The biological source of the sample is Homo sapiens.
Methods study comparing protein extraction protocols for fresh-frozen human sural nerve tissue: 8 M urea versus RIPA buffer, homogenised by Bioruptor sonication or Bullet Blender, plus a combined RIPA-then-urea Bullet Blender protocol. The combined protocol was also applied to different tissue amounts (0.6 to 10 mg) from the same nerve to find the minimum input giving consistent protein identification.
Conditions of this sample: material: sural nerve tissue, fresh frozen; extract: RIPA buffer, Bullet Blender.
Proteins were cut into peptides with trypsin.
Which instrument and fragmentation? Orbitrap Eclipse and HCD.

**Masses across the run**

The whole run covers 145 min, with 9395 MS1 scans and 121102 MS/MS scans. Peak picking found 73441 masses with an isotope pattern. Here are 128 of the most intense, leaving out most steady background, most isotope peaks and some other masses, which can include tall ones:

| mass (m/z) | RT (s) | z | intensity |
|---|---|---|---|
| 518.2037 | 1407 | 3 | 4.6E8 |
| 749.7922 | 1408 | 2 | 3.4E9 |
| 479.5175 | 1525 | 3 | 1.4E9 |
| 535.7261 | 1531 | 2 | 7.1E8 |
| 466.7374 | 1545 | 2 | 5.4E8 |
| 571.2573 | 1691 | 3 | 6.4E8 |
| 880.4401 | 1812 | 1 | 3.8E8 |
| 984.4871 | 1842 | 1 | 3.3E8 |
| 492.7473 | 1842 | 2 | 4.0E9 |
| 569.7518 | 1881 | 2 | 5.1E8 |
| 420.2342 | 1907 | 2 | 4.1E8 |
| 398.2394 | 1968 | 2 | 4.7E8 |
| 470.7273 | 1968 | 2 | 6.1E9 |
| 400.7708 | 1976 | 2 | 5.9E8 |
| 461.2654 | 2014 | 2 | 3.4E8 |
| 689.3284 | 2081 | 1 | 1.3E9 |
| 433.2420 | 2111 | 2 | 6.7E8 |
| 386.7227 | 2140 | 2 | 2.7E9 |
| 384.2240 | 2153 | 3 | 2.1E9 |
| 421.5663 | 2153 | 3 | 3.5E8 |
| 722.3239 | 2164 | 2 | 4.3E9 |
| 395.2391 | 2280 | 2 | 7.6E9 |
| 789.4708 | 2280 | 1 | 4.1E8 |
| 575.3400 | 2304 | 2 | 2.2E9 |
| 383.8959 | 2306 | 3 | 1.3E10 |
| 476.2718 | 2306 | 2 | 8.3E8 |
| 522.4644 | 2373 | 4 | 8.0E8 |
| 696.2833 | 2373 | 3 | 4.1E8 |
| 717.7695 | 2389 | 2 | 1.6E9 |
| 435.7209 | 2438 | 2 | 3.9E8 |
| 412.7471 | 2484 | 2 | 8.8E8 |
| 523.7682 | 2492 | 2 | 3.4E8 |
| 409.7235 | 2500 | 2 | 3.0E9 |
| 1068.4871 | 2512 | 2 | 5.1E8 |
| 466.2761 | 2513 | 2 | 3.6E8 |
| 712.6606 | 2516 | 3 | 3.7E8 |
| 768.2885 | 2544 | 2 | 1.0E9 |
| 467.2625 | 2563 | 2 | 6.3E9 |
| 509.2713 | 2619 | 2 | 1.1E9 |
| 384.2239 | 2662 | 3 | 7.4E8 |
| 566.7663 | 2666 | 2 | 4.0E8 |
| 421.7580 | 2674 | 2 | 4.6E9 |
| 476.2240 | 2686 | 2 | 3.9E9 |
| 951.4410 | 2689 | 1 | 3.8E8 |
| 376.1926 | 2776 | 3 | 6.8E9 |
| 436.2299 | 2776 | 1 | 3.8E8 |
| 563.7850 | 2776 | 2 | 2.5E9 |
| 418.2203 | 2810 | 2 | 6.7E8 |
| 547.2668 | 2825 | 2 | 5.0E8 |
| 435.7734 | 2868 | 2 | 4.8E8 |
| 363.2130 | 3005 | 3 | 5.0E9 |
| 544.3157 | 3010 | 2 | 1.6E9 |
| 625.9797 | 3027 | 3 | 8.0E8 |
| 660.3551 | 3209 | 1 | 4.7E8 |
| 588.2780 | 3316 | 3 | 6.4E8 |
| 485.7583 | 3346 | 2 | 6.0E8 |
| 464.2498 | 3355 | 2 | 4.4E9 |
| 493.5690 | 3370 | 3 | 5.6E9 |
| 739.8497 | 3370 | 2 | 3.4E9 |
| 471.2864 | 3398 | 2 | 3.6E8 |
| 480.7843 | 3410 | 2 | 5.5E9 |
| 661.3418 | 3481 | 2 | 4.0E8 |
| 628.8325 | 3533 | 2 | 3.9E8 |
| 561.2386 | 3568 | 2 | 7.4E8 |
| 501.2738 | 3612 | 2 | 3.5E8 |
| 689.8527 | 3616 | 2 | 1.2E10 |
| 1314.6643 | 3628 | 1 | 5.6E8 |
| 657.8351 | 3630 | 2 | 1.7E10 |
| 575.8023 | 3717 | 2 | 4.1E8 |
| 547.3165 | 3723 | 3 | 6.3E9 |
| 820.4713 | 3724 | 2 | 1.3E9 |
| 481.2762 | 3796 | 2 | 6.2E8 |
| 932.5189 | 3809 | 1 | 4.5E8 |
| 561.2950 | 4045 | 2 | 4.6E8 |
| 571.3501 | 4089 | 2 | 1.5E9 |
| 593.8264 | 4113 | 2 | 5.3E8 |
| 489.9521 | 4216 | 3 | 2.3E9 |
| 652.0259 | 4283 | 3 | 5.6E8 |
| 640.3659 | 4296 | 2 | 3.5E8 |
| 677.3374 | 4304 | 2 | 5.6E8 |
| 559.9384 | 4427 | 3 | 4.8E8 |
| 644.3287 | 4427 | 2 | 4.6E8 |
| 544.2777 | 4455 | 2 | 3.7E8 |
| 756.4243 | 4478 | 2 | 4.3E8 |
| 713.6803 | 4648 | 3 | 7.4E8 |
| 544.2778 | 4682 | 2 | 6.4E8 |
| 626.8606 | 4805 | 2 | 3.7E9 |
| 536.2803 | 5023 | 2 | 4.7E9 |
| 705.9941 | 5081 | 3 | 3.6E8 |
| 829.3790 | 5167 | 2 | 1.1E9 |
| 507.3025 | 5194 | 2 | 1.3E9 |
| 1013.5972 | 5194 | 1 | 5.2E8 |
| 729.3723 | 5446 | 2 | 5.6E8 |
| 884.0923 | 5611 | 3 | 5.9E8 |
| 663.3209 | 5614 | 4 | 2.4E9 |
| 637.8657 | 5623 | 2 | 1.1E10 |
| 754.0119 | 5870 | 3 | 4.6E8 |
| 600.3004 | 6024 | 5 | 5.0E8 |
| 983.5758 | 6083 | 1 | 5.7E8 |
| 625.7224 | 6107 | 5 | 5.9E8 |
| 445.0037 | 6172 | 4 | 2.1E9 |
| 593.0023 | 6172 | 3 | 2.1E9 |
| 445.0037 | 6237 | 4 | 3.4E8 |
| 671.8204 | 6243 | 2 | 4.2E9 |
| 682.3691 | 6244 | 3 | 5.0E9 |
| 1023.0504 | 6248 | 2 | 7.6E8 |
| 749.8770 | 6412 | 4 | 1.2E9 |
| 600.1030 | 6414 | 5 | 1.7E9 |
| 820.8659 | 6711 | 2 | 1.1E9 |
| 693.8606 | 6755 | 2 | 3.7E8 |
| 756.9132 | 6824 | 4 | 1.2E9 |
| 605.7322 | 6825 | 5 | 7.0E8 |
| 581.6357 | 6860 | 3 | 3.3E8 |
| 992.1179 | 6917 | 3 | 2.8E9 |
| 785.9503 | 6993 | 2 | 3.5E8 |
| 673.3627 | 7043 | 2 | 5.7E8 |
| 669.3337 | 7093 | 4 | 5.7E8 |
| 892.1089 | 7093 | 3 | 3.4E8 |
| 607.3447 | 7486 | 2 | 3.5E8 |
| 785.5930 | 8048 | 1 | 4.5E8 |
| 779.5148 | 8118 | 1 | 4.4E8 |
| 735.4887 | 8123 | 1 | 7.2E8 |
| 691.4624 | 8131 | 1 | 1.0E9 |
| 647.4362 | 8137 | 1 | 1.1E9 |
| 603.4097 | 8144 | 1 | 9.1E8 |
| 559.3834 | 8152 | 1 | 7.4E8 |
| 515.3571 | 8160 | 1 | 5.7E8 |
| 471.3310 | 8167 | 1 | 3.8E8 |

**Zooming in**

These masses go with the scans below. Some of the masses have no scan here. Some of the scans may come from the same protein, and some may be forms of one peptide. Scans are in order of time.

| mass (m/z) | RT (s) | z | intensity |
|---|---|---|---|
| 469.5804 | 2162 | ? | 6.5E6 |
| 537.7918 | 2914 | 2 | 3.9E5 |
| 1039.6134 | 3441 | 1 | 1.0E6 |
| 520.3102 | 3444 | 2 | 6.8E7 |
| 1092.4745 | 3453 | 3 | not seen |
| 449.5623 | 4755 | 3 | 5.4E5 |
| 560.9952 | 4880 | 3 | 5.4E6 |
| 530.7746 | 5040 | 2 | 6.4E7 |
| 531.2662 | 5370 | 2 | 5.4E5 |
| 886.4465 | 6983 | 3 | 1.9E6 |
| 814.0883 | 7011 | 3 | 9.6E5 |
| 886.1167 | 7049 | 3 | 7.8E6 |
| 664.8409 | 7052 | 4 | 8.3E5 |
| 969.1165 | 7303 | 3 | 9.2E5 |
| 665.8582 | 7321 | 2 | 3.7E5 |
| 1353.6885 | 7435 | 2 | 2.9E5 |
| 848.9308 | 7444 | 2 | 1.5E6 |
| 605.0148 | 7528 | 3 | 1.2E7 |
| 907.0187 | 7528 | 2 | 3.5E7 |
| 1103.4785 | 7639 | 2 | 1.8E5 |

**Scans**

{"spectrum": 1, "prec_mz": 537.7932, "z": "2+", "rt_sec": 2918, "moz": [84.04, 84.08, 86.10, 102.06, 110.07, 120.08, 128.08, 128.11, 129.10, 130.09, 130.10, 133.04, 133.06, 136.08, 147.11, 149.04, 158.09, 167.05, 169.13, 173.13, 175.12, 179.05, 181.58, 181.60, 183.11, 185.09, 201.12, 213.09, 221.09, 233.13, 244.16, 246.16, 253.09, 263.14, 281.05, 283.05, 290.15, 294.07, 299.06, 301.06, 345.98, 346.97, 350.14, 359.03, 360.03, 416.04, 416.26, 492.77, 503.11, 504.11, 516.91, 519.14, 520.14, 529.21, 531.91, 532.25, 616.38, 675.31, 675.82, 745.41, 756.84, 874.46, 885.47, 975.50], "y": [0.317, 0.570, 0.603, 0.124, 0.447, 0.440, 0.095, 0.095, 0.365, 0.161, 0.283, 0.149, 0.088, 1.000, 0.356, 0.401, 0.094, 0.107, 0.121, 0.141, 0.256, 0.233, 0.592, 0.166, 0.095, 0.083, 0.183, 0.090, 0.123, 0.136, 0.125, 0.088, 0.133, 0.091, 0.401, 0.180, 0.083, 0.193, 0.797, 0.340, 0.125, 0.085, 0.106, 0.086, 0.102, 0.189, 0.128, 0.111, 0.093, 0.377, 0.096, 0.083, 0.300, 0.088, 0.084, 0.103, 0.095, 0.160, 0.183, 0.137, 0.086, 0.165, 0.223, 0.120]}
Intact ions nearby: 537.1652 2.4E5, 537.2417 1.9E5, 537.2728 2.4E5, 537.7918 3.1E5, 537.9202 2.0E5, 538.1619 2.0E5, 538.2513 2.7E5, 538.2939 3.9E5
Peptide call: VTEESLGLAR
ID confidence: 99%
From: KN motif and ankyrin repeat domain-containing protein 4 (KANK4, Q5T7N3)
Assigned peaks: 175.12 -> y1 | 246.16 -> y2 | 416.26 -> y4 | 616.38 -> y6 | 745.41 -> y7 | 874.46 -> y8 | 975.50 -> y9 | 201.12 -> b2 | 158.09 -> y1-NH3 | 183.11 -> b2-H2O | 173.13 -> a2 | 84.04 -> immonium E-H2O | 86.10 -> immonium L/I | 102.06 -> immonium E

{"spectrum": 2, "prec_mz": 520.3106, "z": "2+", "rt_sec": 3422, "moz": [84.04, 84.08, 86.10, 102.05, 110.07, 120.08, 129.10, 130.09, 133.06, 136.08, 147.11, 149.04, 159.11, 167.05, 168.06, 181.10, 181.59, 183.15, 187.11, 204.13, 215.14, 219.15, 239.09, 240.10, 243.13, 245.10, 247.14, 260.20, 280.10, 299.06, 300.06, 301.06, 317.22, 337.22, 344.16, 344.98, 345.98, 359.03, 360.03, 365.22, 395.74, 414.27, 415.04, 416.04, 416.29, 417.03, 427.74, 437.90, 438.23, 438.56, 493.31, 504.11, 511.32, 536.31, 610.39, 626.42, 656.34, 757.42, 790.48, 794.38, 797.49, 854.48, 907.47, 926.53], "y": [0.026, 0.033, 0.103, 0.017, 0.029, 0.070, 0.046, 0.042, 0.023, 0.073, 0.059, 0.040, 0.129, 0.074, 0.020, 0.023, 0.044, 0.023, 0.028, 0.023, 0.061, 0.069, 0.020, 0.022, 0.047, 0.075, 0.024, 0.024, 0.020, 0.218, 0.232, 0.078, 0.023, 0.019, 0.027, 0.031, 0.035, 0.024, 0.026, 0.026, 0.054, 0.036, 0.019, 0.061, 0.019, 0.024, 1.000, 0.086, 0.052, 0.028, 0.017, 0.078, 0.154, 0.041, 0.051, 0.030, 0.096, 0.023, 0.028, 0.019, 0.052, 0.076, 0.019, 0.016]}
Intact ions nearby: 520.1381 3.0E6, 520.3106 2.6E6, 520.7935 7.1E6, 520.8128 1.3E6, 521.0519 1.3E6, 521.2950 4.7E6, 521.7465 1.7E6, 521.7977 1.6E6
Peptide call: LEGNPIVLGK
ID confidence: 90%
From: Mimecan (OGN, P20774)
Assigned peaks: 147.11 -> y1 | 204.13 -> y2 | 317.22 -> y3 | 416.29 -> y4 | 626.42 -> y6 | 797.49 -> y8 | 926.53 -> y9 | 243.13 -> b2 | 129.10 -> y1-H2O | 130.09 -> y1-NH3 | 187.11 -> y2-NH3 | 215.14 -> a2 | 84.04 -> immonium E-H2O | 84.08 -> immonium K-NH3 | 86.10 -> immonium L/I | 102.05 -> immonium E
Likely co-fragmented peptide: SVPM[Oxidation]VPPGIK, 2+, precursor 520.79. Ions: 260.20 -> y2 | 414.27 -> y4 | 511.32 -> y5 | 610.39 -> y6 | 757.42 -> y7 | 854.48 -> y8

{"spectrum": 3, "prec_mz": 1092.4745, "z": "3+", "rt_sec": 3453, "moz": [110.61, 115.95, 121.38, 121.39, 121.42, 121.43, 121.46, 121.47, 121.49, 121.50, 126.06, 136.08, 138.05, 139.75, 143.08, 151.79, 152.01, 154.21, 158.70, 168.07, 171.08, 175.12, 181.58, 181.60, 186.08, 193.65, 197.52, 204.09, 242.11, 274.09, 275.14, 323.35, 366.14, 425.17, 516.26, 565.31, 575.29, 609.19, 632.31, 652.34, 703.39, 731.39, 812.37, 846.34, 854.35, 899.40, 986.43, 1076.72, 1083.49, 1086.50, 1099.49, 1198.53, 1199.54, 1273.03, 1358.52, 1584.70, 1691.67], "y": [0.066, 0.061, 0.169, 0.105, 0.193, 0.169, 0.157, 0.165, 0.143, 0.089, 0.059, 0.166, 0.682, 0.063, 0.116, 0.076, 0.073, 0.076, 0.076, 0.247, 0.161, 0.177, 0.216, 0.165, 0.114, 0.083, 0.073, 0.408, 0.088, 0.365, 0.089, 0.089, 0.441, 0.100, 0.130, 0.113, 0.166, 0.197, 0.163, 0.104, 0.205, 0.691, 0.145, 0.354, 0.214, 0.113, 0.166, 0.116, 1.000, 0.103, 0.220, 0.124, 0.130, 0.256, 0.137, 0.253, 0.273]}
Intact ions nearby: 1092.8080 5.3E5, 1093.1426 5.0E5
Peptide call: GPP[Oxidation]GHLGVP[Oxidation]GP[Oxidation]QGP[Oxidation]SGQP[Oxidation]GYC[Carbamidomethyl]DPSSC[Carbamidomethyl]SAYGVR
ID confidence: 25%
Not ruled out: GP[Oxidation]PGHLGVP[Oxidation]GP[Oxidation]QGP[Oxidation]SGQP[Oxidation]GYC[Carbamidomethyl]DPSSC[Carbamidomethyl]SAYGVR (15%)
These differ only in where the modification sits.
From: Collagen alpha-1(XIV) chain (COL14A1, Q05707), if the peptide is right
Assigned peaks under the best match: 175.12 -> y1 | 565.31 -> y5 | 652.34 -> y6 | 812.37 -> y7 | 899.40 -> y8 | 986.43 -> y9 | 1083.49 -> y10 | 1198.53 -> y11 | 1358.52 -> y12 | 1691.67 -> y15 | 846.34 -> y15(2+) | 1273.03 -> y24(2+) | 575.29 -> b6 | 632.31 -> b7 | 731.39 -> b8 | 703.39 -> a8 | 609.19 -> internal P[Oxidation]GYC[Carbamidomethyl]D | 136.08 -> immonium Y

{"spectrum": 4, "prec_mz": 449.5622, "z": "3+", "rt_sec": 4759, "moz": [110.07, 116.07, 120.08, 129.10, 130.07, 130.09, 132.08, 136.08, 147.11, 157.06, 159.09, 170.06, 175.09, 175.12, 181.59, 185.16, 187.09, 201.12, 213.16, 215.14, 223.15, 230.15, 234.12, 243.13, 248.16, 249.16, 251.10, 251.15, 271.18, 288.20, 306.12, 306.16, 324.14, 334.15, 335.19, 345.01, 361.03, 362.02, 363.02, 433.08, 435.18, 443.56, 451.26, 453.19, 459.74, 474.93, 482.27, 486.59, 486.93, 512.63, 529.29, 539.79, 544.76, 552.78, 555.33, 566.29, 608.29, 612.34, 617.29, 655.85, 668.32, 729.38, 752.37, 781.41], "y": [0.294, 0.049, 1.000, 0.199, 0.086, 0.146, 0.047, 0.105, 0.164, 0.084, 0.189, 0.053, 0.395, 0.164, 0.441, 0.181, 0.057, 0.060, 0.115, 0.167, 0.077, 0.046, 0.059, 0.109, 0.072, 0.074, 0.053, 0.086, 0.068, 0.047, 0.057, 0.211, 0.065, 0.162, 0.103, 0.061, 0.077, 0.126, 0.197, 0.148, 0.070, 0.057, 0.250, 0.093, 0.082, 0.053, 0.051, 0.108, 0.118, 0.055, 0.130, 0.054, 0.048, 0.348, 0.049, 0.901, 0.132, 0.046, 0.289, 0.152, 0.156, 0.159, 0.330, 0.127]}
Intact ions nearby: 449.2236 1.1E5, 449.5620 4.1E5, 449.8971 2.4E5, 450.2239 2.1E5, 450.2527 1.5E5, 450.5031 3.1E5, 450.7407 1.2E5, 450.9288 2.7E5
Peptide call: IEWHLN[Deamidated]AFSTK
ID confidence: 95%
From: Collagen alpha-1(XIV) chain (COL14A1, Q05707)
Assigned peaks: 147.11 -> y1 | 248.16 -> y2 | 335.19 -> y3 | 668.32 -> y6 | 781.41 -> y7 | 459.74 -> y8(2+) | 552.78 -> y9(2+) | 617.29 -> y10(2+) | 243.13 -> b2 | 129.10 -> y1-H2O | 130.09 -> y1-NH3 | 230.15 -> y2-H2O | 116.07 -> y2-NH3(2+) | 608.29 -> y10-H2O(2+) | 215.14 -> a2 | 435.18 -> internal EWH-H2O | 453.19 -> internal EWH | 110.07 -> immonium H | 120.08 -> immonium F | 159.09 -> immonium W

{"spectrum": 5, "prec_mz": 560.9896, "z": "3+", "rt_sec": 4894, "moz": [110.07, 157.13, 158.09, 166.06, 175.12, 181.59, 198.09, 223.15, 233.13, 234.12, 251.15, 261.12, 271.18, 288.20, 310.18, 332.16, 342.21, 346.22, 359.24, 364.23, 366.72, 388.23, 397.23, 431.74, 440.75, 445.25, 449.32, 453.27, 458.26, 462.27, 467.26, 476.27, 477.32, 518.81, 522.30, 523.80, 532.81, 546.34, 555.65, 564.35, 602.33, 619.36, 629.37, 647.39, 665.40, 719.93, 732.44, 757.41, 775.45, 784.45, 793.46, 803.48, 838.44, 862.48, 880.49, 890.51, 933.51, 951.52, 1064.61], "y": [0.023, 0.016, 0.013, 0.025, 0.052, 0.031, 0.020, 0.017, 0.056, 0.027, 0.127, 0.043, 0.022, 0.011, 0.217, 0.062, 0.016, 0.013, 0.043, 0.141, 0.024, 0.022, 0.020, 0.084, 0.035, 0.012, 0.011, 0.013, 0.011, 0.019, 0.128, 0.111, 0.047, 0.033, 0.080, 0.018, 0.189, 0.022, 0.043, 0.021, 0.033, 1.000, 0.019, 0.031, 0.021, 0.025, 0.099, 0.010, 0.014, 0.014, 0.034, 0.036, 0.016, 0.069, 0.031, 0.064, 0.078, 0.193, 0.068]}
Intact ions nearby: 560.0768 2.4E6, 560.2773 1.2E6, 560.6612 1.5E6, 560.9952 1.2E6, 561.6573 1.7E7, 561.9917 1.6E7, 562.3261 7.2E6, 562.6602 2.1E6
Peptide call: unassigned

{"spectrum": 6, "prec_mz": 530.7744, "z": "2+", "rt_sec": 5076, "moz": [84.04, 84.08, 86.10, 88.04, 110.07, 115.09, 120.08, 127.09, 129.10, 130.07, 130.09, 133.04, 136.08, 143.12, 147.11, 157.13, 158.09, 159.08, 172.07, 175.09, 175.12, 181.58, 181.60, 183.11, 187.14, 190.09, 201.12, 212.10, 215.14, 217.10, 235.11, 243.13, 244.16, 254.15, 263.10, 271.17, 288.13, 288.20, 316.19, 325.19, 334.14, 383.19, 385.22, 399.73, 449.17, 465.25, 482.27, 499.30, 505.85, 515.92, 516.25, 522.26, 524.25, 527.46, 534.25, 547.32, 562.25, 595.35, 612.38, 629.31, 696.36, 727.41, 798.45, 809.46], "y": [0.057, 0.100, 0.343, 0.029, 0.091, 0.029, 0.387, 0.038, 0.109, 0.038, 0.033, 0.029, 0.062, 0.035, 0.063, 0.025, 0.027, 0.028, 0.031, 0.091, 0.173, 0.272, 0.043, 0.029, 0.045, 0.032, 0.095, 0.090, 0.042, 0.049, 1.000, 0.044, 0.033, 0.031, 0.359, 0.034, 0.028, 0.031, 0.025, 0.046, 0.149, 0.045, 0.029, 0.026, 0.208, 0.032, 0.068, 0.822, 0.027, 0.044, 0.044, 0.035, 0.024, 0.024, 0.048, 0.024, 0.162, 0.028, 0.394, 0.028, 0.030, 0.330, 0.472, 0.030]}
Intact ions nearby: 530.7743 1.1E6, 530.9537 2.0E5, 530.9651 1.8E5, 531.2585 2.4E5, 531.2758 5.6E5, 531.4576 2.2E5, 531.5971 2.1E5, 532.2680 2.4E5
Peptide call: DFADIPNLR
ID confidence: 99%
From: Mimecan (OGN, P20774)
Assigned peaks: 175.12 -> y1 | 288.20 -> y2 | 499.30 -> y4 | 612.38 -> y5 | 727.41 -> y6 | 798.45 -> y7 | 399.73 -> y7(2+) | 263.10 -> b2 | 334.14 -> b3 | 449.17 -> b4 | 562.25 -> b5 | 158.09 -> y1-NH3 | 385.22 -> y3-NH3 | 482.27 -> y4-NH3 | 595.35 -> y5-NH3 | 88.04 -> a1 | 235.11 -> a2 | 534.25 -> a5 | 522.26 -> p-NH3(2+) | 212.10 -> internal PN | 325.19 -> internal IPN | 86.10 -> immonium L/I | 120.08 -> immonium F

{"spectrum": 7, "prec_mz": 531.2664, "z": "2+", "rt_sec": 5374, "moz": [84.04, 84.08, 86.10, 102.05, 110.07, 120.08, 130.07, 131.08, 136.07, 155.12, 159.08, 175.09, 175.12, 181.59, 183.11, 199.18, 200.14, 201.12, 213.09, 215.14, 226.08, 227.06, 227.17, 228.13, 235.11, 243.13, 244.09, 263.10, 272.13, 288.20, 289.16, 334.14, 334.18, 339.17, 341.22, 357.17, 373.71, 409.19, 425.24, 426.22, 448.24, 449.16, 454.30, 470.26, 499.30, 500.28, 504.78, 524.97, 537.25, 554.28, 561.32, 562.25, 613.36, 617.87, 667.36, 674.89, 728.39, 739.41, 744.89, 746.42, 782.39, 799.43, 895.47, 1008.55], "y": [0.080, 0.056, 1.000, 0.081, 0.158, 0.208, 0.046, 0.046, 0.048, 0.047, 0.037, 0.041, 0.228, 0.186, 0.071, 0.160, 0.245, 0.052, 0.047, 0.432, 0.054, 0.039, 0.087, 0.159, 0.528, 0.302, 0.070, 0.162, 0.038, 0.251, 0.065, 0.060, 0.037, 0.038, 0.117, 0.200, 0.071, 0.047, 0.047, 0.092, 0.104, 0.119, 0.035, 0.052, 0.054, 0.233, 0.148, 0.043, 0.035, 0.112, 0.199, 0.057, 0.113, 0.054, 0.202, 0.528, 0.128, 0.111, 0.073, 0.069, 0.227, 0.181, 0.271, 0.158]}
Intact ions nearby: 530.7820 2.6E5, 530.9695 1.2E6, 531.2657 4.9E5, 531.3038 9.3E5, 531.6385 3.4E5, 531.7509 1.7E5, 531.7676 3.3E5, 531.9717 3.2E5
Relative to scan 6, the neutral mass is about 0.98 Da heavier. The peaks in common include scan 6's b2, b3, b4, b5, y1 and y2. Shifted by that mass: scan 6's y4 to 500.28, y5 to 613.36, y6 to 728.39, y7 to 799.43.
Peptide call: DFADIPN[Deamidated]LR
ID confidence: 98%
From: Mimecan (OGN, P20774)
Assigned peaks: 175.12 -> y1 | 288.20 -> y2 | 500.28 -> y4 | 613.36 -> y5 | 728.39 -> y6 | 799.43 -> y7 | 263.10 -> b2 | 334.14 -> b3 | 449.16 -> b4 | 562.25 -> b5 | 235.11 -> a2 | 86.10 -> immonium L/I | 120.08 -> immonium F

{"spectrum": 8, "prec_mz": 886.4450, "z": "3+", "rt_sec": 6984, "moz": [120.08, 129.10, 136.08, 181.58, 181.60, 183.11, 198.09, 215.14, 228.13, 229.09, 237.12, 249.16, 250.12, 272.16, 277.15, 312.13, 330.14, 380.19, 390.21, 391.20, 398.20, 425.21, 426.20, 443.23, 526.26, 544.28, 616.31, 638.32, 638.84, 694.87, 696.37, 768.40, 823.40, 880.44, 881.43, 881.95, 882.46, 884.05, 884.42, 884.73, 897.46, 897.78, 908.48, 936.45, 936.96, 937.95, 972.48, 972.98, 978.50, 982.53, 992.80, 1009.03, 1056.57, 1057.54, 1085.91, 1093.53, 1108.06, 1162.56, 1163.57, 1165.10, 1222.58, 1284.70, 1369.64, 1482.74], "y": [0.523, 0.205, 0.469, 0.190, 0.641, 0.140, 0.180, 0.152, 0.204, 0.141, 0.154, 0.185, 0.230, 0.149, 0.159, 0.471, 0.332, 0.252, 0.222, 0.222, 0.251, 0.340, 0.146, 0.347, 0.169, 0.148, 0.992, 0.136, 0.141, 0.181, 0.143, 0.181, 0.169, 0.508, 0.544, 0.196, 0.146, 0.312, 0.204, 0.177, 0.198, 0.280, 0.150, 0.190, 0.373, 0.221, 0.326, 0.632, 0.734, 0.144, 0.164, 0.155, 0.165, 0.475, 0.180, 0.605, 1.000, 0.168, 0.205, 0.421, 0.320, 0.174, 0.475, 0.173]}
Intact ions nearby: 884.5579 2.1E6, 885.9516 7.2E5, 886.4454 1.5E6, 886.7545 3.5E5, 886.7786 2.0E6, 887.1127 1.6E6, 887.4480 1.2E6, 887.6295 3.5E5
Peptide call: GGNTLTGLALNYIFEN[Deamidated]SFKPEAGSR
ID confidence: 99%
From: Collagen alpha-1(XIV) chain (COL14A1, Q05707)
Assigned peaks: 390.21 -> y4 | 616.31 -> y6 | 978.50 -> y9 | 1093.53 -> y10 | 1222.58 -> y11 | 1369.64 -> y12 | 1482.74 -> y13 | 823.40 -> y14(2+) | 936.96 -> y16(2+) | 972.48 -> y17(2+) | 1057.54 -> y19(2+) | 1108.06 -> y20(2+) | 229.09 -> b3 | 330.14 -> b4 | 443.23 -> b5 | 544.28 -> b6 | 312.13 -> b4-H2O | 425.21 -> b5-H2O | 426.20 -> b5-NH3 | 526.26 -> b6-H2O | 696.37 -> b8-H2O | 768.40 -> b9-NH3 | 880.44 -> p-H2O(3+) | 215.14 -> internal TL | 228.13 -> internal LN | 249.16 -> internal YI-CO | 272.16 -> internal LTG | 277.15 -> internal YI | 391.20 -> internal LNY | 120.08 -> immonium F | 136.08 -> immonium Y | 972.98 -> y17(2+) iso1

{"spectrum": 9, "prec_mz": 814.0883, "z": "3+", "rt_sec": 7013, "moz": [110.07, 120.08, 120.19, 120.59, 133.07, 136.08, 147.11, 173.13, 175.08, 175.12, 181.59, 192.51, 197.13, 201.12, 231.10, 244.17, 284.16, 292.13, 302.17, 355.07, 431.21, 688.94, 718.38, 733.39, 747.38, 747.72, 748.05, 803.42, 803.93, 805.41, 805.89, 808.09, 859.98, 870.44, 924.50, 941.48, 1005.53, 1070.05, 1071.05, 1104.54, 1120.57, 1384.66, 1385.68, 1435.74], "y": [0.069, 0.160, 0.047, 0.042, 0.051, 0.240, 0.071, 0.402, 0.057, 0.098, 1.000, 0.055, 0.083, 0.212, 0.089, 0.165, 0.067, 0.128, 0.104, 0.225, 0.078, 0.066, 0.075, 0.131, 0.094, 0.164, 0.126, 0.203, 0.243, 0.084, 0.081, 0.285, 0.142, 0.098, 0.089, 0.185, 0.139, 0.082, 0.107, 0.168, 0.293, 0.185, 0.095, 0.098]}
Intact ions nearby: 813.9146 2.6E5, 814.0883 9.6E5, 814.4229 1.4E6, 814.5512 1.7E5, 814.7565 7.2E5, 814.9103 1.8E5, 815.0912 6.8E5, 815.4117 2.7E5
Peptide call: SLTEYQIAVFAIYAHTASEGLR
ID confidence: 99%
From: Collagen alpha-1(XIV) chain (COL14A1, Q05707)
Assigned peaks: 175.12 -> y1 | 733.39 -> y7 | 870.44 -> y8 | 941.48 -> y9 | 1104.54 -> y10 | 1435.74 -> y13 | 718.38 -> y13(2+) | 803.42 -> y15(2+) | 859.98 -> y16(2+) | 1070.05 -> y19(2+) | 1120.57 -> y20(2+) | 747.38 -> y20(3+) | 201.12 -> b2 | 302.17 -> b3 | 431.21 -> b4 | 1005.53 -> b9 | 284.16 -> b3-H2O | 173.13 -> a2 | 808.09 -> p-H2O(3+) | 231.10 -> internal TE | 292.13 -> internal YQ | 110.07 -> immonium H | 120.08 -> immonium F | 136.08 -> immonium Y | 803.93 -> y15(2+) iso1

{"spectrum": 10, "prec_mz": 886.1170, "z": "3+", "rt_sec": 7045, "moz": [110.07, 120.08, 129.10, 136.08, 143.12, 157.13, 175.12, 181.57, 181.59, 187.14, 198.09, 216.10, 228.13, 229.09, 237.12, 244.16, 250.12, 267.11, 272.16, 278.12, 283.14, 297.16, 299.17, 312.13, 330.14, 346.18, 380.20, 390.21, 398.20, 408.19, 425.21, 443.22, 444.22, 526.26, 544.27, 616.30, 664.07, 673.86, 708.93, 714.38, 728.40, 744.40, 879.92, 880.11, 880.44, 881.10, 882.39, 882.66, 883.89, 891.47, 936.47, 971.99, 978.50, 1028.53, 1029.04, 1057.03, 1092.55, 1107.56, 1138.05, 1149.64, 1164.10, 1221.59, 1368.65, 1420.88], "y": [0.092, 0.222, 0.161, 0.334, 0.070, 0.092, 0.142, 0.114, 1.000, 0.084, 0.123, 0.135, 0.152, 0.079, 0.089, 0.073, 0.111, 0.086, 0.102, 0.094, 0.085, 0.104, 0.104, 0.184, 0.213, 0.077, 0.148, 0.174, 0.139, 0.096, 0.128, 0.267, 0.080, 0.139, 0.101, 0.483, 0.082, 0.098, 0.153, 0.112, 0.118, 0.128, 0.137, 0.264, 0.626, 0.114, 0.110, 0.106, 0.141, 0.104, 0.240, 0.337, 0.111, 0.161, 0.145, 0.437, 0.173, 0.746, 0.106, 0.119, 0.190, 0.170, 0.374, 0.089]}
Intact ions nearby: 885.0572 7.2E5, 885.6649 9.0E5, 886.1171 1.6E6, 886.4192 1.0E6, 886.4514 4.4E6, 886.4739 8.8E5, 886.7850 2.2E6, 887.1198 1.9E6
Compared with scan 8, the neutral mass is about 0.98 Da lighter. Shared peaks include scan 8's b3, b4, b5, b6, y4, y6 and y9. Moved by the same mass, divided by the ion's charge: scan 8's y10 to 1092.55, y11 to 1221.59, y12 to 1368.65, y16(2+) to 936.47, y17(2+) to 971.99.
Peptide call: GGNTLTGLALNYIFENSFKPEAGSR
ID confidence: 99%
From: Collagen alpha-1(XIV) chain (COL14A1, Q05707)
Assigned peaks: 175.12 -> y1 | 390.21 -> y4 | 616.30 -> y6 | 744.40 -> y7 | 891.47 -> y8 | 978.50 -> y9 | 1092.55 -> y10 | 1221.59 -> y11 | 1368.65 -> y12 | 879.92 -> y15(2+) | 936.47 -> y16(2+) | 971.99 -> y17(2+) | 1028.53 -> y18(2+) | 1057.03 -> y19(2+) | 1107.56 -> y20(2+) | 1164.10 -> y21(2+) | 229.09 -> b3 | 330.14 -> b4 | 443.22 -> b5 | 544.27 -> b6 | 714.38 -> b8 | 312.13 -> b4-H2O | 425.21 -> b5-H2O | 526.26 -> b6-H2O | 880.11 -> p-H2O(3+) | 880.44 -> p-NH3(3+) | 198.09 -> internal NT-H2O | 216.10 -> internal NT | 228.13 -> internal LN | 250.12 -> internal NY-CO | 272.16 -> internal LTG | 278.12 -> internal NY | 299.17 -> internal ALN | 120.08 -> immonium F | 136.08 -> immonium Y

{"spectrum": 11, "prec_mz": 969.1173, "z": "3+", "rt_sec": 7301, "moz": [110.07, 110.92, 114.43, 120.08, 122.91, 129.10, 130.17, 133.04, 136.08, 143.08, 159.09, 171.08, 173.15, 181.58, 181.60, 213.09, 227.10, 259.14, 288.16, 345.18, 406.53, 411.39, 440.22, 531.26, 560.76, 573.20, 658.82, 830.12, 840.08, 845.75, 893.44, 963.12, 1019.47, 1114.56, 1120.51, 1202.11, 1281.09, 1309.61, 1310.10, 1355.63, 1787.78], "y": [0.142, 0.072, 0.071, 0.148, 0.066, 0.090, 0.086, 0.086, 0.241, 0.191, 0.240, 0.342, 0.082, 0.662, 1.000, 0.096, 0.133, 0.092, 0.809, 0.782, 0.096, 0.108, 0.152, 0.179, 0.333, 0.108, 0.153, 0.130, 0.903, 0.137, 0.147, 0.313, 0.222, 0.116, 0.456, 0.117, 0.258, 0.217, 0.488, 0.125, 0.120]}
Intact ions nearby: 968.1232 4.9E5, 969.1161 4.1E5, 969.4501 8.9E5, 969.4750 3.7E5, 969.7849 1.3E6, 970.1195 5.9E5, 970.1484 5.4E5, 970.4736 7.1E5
Peptide call: APHPDQPEFTPVQDELEAMELWGP[Oxidation]GV
ID confidence: 40%
From: Collagen alpha-1(XIV) chain (COL14A1, Q05707), if the peptide is right
Assigned peaks: 288.16 -> y3 | 345.18 -> y4 | 531.26 -> y5 | 1019.47 -> b9 | 1120.51 -> b10 | 560.76 -> b10(2+) | 658.82 -> b12(2+) | 1281.09 -> b22(2+) | 1309.61 -> b23(2+) | 963.12 -> p-H2O(3+) | 143.08 -> internal GP[Oxidation]-CO | 171.08 -> internal GP[Oxidation] | 213.09 -> internal PD | 227.10 -> internal PE | 440.22 -> internal PVQD | 110.07 -> immonium H | 120.08 -> immonium F | 159.09 -> immonium W | 1310.10 -> b23(2+) iso1

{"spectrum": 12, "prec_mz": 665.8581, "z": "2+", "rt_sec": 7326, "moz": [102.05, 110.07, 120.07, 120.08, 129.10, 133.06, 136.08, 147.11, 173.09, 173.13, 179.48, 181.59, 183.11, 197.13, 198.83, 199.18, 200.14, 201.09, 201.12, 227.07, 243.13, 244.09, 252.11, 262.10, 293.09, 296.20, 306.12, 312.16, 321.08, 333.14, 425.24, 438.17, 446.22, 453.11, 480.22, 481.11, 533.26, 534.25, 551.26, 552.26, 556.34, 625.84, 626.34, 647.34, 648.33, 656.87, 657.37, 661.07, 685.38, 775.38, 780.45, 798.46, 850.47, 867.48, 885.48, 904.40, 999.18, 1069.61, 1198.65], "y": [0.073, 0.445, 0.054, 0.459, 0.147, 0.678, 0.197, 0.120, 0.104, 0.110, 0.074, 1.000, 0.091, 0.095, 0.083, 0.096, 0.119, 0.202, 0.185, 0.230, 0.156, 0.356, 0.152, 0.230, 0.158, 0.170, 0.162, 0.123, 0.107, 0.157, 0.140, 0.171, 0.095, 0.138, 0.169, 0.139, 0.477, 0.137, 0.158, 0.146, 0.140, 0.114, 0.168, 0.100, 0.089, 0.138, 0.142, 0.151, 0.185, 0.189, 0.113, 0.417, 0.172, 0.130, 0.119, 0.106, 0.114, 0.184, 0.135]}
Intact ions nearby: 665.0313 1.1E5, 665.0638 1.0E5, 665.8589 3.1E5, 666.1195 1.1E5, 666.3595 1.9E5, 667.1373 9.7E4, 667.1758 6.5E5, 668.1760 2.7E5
Peptide call: LSLLEELSLAEN
ID confidence: 99%
From: Mimecan (OGN, P20774)
Assigned peaks: 133.06 -> y1 | 262.10 -> y2 | 333.14 -> y3 | 446.22 -> y4 | 533.26 -> y5 | 775.38 -> y7 | 201.12 -> b2 | 556.34 -> b5 | 685.38 -> b6 | 798.46 -> b7 | 885.48 -> b8 | 1069.61 -> b10 | 1198.65 -> b11 | 244.09 -> y2-H2O | 183.11 -> b2-H2O | 296.20 -> b3-H2O | 780.45 -> b7-H2O | 867.48 -> b8-H2O | 173.13 -> a2 | 102.05 -> immonium E

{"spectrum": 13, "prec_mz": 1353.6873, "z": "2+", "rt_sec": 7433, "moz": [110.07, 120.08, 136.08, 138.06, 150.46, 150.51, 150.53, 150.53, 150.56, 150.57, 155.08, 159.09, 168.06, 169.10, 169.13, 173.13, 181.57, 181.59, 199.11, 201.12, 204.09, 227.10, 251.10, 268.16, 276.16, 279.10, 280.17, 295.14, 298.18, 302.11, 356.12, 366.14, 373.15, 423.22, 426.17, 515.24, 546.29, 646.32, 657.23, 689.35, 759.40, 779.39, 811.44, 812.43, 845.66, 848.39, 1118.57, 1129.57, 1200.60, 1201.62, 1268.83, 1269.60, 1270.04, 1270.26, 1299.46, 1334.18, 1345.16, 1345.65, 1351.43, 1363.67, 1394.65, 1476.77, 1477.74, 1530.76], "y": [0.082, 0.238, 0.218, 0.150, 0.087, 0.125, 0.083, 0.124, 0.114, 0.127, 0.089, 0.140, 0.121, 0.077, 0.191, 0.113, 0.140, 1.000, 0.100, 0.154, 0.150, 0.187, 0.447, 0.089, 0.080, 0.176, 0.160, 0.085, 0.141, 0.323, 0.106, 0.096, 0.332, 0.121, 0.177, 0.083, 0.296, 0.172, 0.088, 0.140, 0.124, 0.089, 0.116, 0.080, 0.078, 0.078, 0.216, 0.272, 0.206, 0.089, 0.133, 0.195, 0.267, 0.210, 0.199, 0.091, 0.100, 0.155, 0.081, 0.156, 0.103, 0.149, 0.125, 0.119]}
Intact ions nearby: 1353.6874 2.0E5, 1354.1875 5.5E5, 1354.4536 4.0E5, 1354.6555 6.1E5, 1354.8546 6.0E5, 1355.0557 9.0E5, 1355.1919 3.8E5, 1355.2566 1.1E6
Peptide call: WDAVPGASGYLILYAPLTEGLAGDEK
ID confidence: 90%
From: Collagen alpha-1(XIV) chain (COL14A1, Q05707)
Assigned peaks: 276.16 -> y2 | 689.35 -> y7 | 1129.57 -> y11 | 1200.60 -> y12 | 1363.67 -> y13 | 1476.77 -> y14 | 302.11 -> b2 | 373.15 -> b3 | 1345.65 -> y13-H2O | 1345.16 -> p-NH3(2+) | 268.16 -> internal AVP | 136.08 -> immonium Y | 159.09 -> immonium W

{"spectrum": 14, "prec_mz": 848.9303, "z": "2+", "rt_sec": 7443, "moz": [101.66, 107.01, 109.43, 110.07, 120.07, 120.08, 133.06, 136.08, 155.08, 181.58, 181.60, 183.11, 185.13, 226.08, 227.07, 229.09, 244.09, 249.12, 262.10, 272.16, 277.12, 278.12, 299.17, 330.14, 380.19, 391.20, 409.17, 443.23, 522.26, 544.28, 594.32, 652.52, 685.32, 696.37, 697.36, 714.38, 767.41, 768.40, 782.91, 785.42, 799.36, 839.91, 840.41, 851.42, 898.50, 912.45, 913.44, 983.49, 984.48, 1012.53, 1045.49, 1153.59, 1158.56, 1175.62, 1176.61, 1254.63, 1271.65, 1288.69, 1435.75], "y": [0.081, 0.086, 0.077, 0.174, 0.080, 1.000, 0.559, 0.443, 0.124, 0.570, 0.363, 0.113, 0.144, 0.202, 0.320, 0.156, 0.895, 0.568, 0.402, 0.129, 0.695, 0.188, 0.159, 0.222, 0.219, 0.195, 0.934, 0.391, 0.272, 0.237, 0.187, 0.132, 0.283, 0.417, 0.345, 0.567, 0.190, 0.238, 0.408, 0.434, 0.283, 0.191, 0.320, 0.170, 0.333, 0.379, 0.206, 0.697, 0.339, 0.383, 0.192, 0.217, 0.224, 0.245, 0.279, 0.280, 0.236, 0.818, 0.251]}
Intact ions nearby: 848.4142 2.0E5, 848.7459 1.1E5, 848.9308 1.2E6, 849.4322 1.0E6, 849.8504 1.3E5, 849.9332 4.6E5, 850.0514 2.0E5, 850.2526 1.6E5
Compared with scan 10, this peptide measures about 959.48 Da lighter. Shared peaks include that scan's b3, b4, b5, b6 and b8. Shifted by that mass: that scan's y10 to 133.06 (y1 here), y11 to 262.10 (y2 here), y12 to 409.17 (y3 here).
Peptide call: GGNTLTGLALNYIFEN
ID confidence: 99%
From: Collagen alpha-1(XIV) chain (COL14A1, Q05707)
Assigned peaks: 133.06 -> y1 | 262.10 -> y2 | 409.17 -> y3 | 522.26 -> y4 | 685.32 -> y5 | 799.36 -> y6 | 912.45 -> y7 | 983.49 -> y8 | 1153.59 -> y10 | 1254.63 -> y11 | 229.09 -> b3 | 330.14 -> b4 | 443.23 -> b5 | 544.28 -> b6 | 714.38 -> b8 | 785.42 -> b9 | 898.50 -> b10 | 1012.53 -> b11 | 1175.62 -> b12 | 1288.69 -> b13 | 1435.75 -> b14 | 244.09 -> y2-H2O | 696.37 -> b8-H2O | 697.36 -> b8-NH3 | 767.41 -> b9-H2O | 768.40 -> b9-NH3 | 1158.56 -> b12-NH3 | 1271.65 -> b13-NH3 | 840.41 -> p-NH3(2+) | 185.13 -> internal LA | 249.12 -> internal FE-CO | 272.16 -> internal LTG | 277.12 -> internal FE | 278.12 -> internal NY | 299.17 -> internal ALN | 120.08 -> immonium F | 136.08 -> immonium Y

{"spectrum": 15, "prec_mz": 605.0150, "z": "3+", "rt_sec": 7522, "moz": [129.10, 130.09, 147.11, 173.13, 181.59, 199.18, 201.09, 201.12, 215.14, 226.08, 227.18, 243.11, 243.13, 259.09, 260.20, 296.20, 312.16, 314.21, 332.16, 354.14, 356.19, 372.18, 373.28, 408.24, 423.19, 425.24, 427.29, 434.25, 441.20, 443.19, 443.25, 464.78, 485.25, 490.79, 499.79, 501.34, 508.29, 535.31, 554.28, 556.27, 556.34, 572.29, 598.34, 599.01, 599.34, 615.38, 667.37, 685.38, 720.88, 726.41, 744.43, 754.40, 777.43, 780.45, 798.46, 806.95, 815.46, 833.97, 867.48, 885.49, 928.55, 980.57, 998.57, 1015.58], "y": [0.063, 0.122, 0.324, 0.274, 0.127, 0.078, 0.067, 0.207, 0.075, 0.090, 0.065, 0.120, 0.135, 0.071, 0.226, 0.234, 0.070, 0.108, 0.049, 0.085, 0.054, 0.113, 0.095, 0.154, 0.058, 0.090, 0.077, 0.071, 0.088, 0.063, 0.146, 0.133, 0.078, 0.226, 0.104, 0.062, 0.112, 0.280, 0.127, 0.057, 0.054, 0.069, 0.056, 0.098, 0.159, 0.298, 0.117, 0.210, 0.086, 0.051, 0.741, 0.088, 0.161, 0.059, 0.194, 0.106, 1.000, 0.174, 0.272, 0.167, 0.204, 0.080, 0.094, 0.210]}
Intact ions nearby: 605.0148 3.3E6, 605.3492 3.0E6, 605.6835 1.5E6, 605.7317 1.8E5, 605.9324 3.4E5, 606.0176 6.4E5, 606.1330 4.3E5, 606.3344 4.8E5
Relative to scan 12, this peptide measures about 482.32 Da heavier. Recurring here: scan 12's b2, b5, b6, b7 and b8. Moved by the same mass: scan 12's y1 to 615.38 (y5 here), y2 to 744.43 (y6 here), y3 to 815.46 (y7 here), y4 to 928.55 (y8 here), y5 to 1015.58 (y9 here).
Peptide call: LSLLEELSLAENQLLK
ID confidence: 99%
From: Mimecan (OGN, P20774)
Assigned peaks: 147.11 -> y1 | 260.20 -> y2 | 373.28 -> y3 | 501.34 -> y4 | 615.38 -> y5 | 744.43 -> y6 | 815.46 -> y7 | 408.24 -> y7(2+) | 928.55 -> y8 | 464.78 -> y8(2+) | 1015.58 -> y9 | 508.29 -> y9(2+) | 806.95 -> y14(2+) | 201.12 -> b2 | 314.21 -> b3 | 427.29 -> b4 | 556.34 -> b5 | 685.38 -> b6 | 798.46 -> b7 | 885.49 -> b8 | 998.57 -> b9 | 129.10 -> y1-H2O | 130.09 -> y1-NH3 | 726.41 -> y6-H2O | 296.20 -> b3-H2O | 667.37 -> b6-H2O | 780.45 -> b7-H2O | 867.48 -> b8-H2O | 980.57 -> b9-H2O | 173.13 -> a2 | 599.01 -> p-H2O(3+) | 599.34 -> p-NH3(3+) | 199.18 -> internal LL-CO | 201.09 -> internal AE | 215.14 -> internal LE-CO | 227.18 -> internal LL | 243.11 -> internal NQ | 243.13 -> internal LE | 259.09 -> internal EE | 356.19 -> internal NQL | 372.18 -> internal LEE | 443.19 -> internal AENQ | 443.25 -> internal SLLE

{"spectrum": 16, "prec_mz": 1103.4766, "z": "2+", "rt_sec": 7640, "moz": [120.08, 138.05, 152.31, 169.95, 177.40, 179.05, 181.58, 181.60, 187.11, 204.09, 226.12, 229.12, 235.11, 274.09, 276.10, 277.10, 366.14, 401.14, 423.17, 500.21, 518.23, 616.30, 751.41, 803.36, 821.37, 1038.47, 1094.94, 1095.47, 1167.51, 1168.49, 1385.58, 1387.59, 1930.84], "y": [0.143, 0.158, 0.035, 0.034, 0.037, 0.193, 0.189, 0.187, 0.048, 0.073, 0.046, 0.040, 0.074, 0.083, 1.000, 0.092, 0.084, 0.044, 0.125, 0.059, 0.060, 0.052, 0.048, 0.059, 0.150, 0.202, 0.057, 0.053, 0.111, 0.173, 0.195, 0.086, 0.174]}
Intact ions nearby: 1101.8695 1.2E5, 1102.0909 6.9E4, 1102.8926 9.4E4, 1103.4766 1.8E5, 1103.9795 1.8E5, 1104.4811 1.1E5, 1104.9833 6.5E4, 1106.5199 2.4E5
Peptide call: DFSSVEGVSMEPGTFNVFPC[Carbamidomethyl]
ID confidence: 90%
From: Collagen alpha-1(XIV) chain (COL14A1, Q05707)
Assigned peaks: 179.05 -> y1 | 276.10 -> y2 | 423.17 -> y3 | 1038.47 -> y9 | 1167.51 -> y10 | 1385.58 -> y12 | 821.37 -> b8 | 1168.49 -> b11 | 1930.84 -> b18 | 518.23 -> b5-H2O | 803.36 -> b8-H2O | 235.11 -> a2 | 187.11 -> internal SV | 229.12 -> internal VE | 120.08 -> immonium F

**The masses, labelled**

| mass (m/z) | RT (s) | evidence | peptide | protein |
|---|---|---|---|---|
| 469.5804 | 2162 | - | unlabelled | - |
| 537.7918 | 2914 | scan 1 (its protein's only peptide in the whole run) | VTEESLGLAR | KANK4 (rests on one peptide) |
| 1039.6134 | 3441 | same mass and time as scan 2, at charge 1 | LEGNPIVLGK | OGN |
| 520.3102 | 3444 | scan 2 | LEGNPIVLGK | OGN |
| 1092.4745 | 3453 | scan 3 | GPP[Oxidation]GHLGVP[Oxidation]GP[Oxidation]QGP[Oxidation]SGQP[Oxidation]GYC[Carbamidomethyl]DPSSC[Carbamidomethyl]SAYGVR (only a guess) | COL14A1, if the peptide is right |
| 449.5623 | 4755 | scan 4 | IEWHLN[Deamidated]AFSTK | COL14A1 |
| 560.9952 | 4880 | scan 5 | unlabelled | - |
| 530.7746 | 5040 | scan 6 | DFADIPNLR | OGN |
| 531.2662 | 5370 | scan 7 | DFADIPN[Deamidated]LR | OGN |
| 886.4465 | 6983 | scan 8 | GGNTLTGLALNYIFEN[Deamidated]SFKPEAGSR | COL14A1 |
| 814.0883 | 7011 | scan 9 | SLTEYQIAVFAIYAHTASEGLR | COL14A1 |
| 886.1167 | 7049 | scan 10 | GGNTLTGLALNYIFENSFKPEAGSR | COL14A1 |
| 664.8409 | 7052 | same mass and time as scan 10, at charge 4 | GGNTLTGLALNYIFENSFKPEAGSR | COL14A1 |
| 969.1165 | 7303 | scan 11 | APHPDQPEFTPVQDELEAMELWGP[Oxidation]GV (only a guess) | COL14A1, if the peptide is right |
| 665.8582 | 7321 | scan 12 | LSLLEELSLAEN | OGN |
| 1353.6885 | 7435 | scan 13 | WDAVPGASGYLILYAPLTEGLAGDEK | COL14A1 |
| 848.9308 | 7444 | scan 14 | GGNTLTGLALNYIFEN | COL14A1 |
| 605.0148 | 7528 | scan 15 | LSLLEELSLAENQLLK | OGN |
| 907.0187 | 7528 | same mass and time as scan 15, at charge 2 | LSLLEELSLAENQLLK | OGN |
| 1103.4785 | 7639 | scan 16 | DFSSVEGVSMEPGTFNVFPC[Carbamidomethyl] | COL14A1 |

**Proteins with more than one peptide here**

- Scans 2, 6, 7, 12 and 15: 4 peptides of Mimecan (OGN, P20774). These scans cover residues 138-146, 166-181 and 272-281 of its 298 residues.
- Scans 4, 8, 9, 10, 13, 14 and 16: 6 peptides of Collagen alpha-1(XIV) chain (COL14A1, Q05707). These scans cover residues 208-218, 232-256, 414-435, 463-488 and 1242-1261 of its 1796 residues. Scans 3 and 11 may belong here too.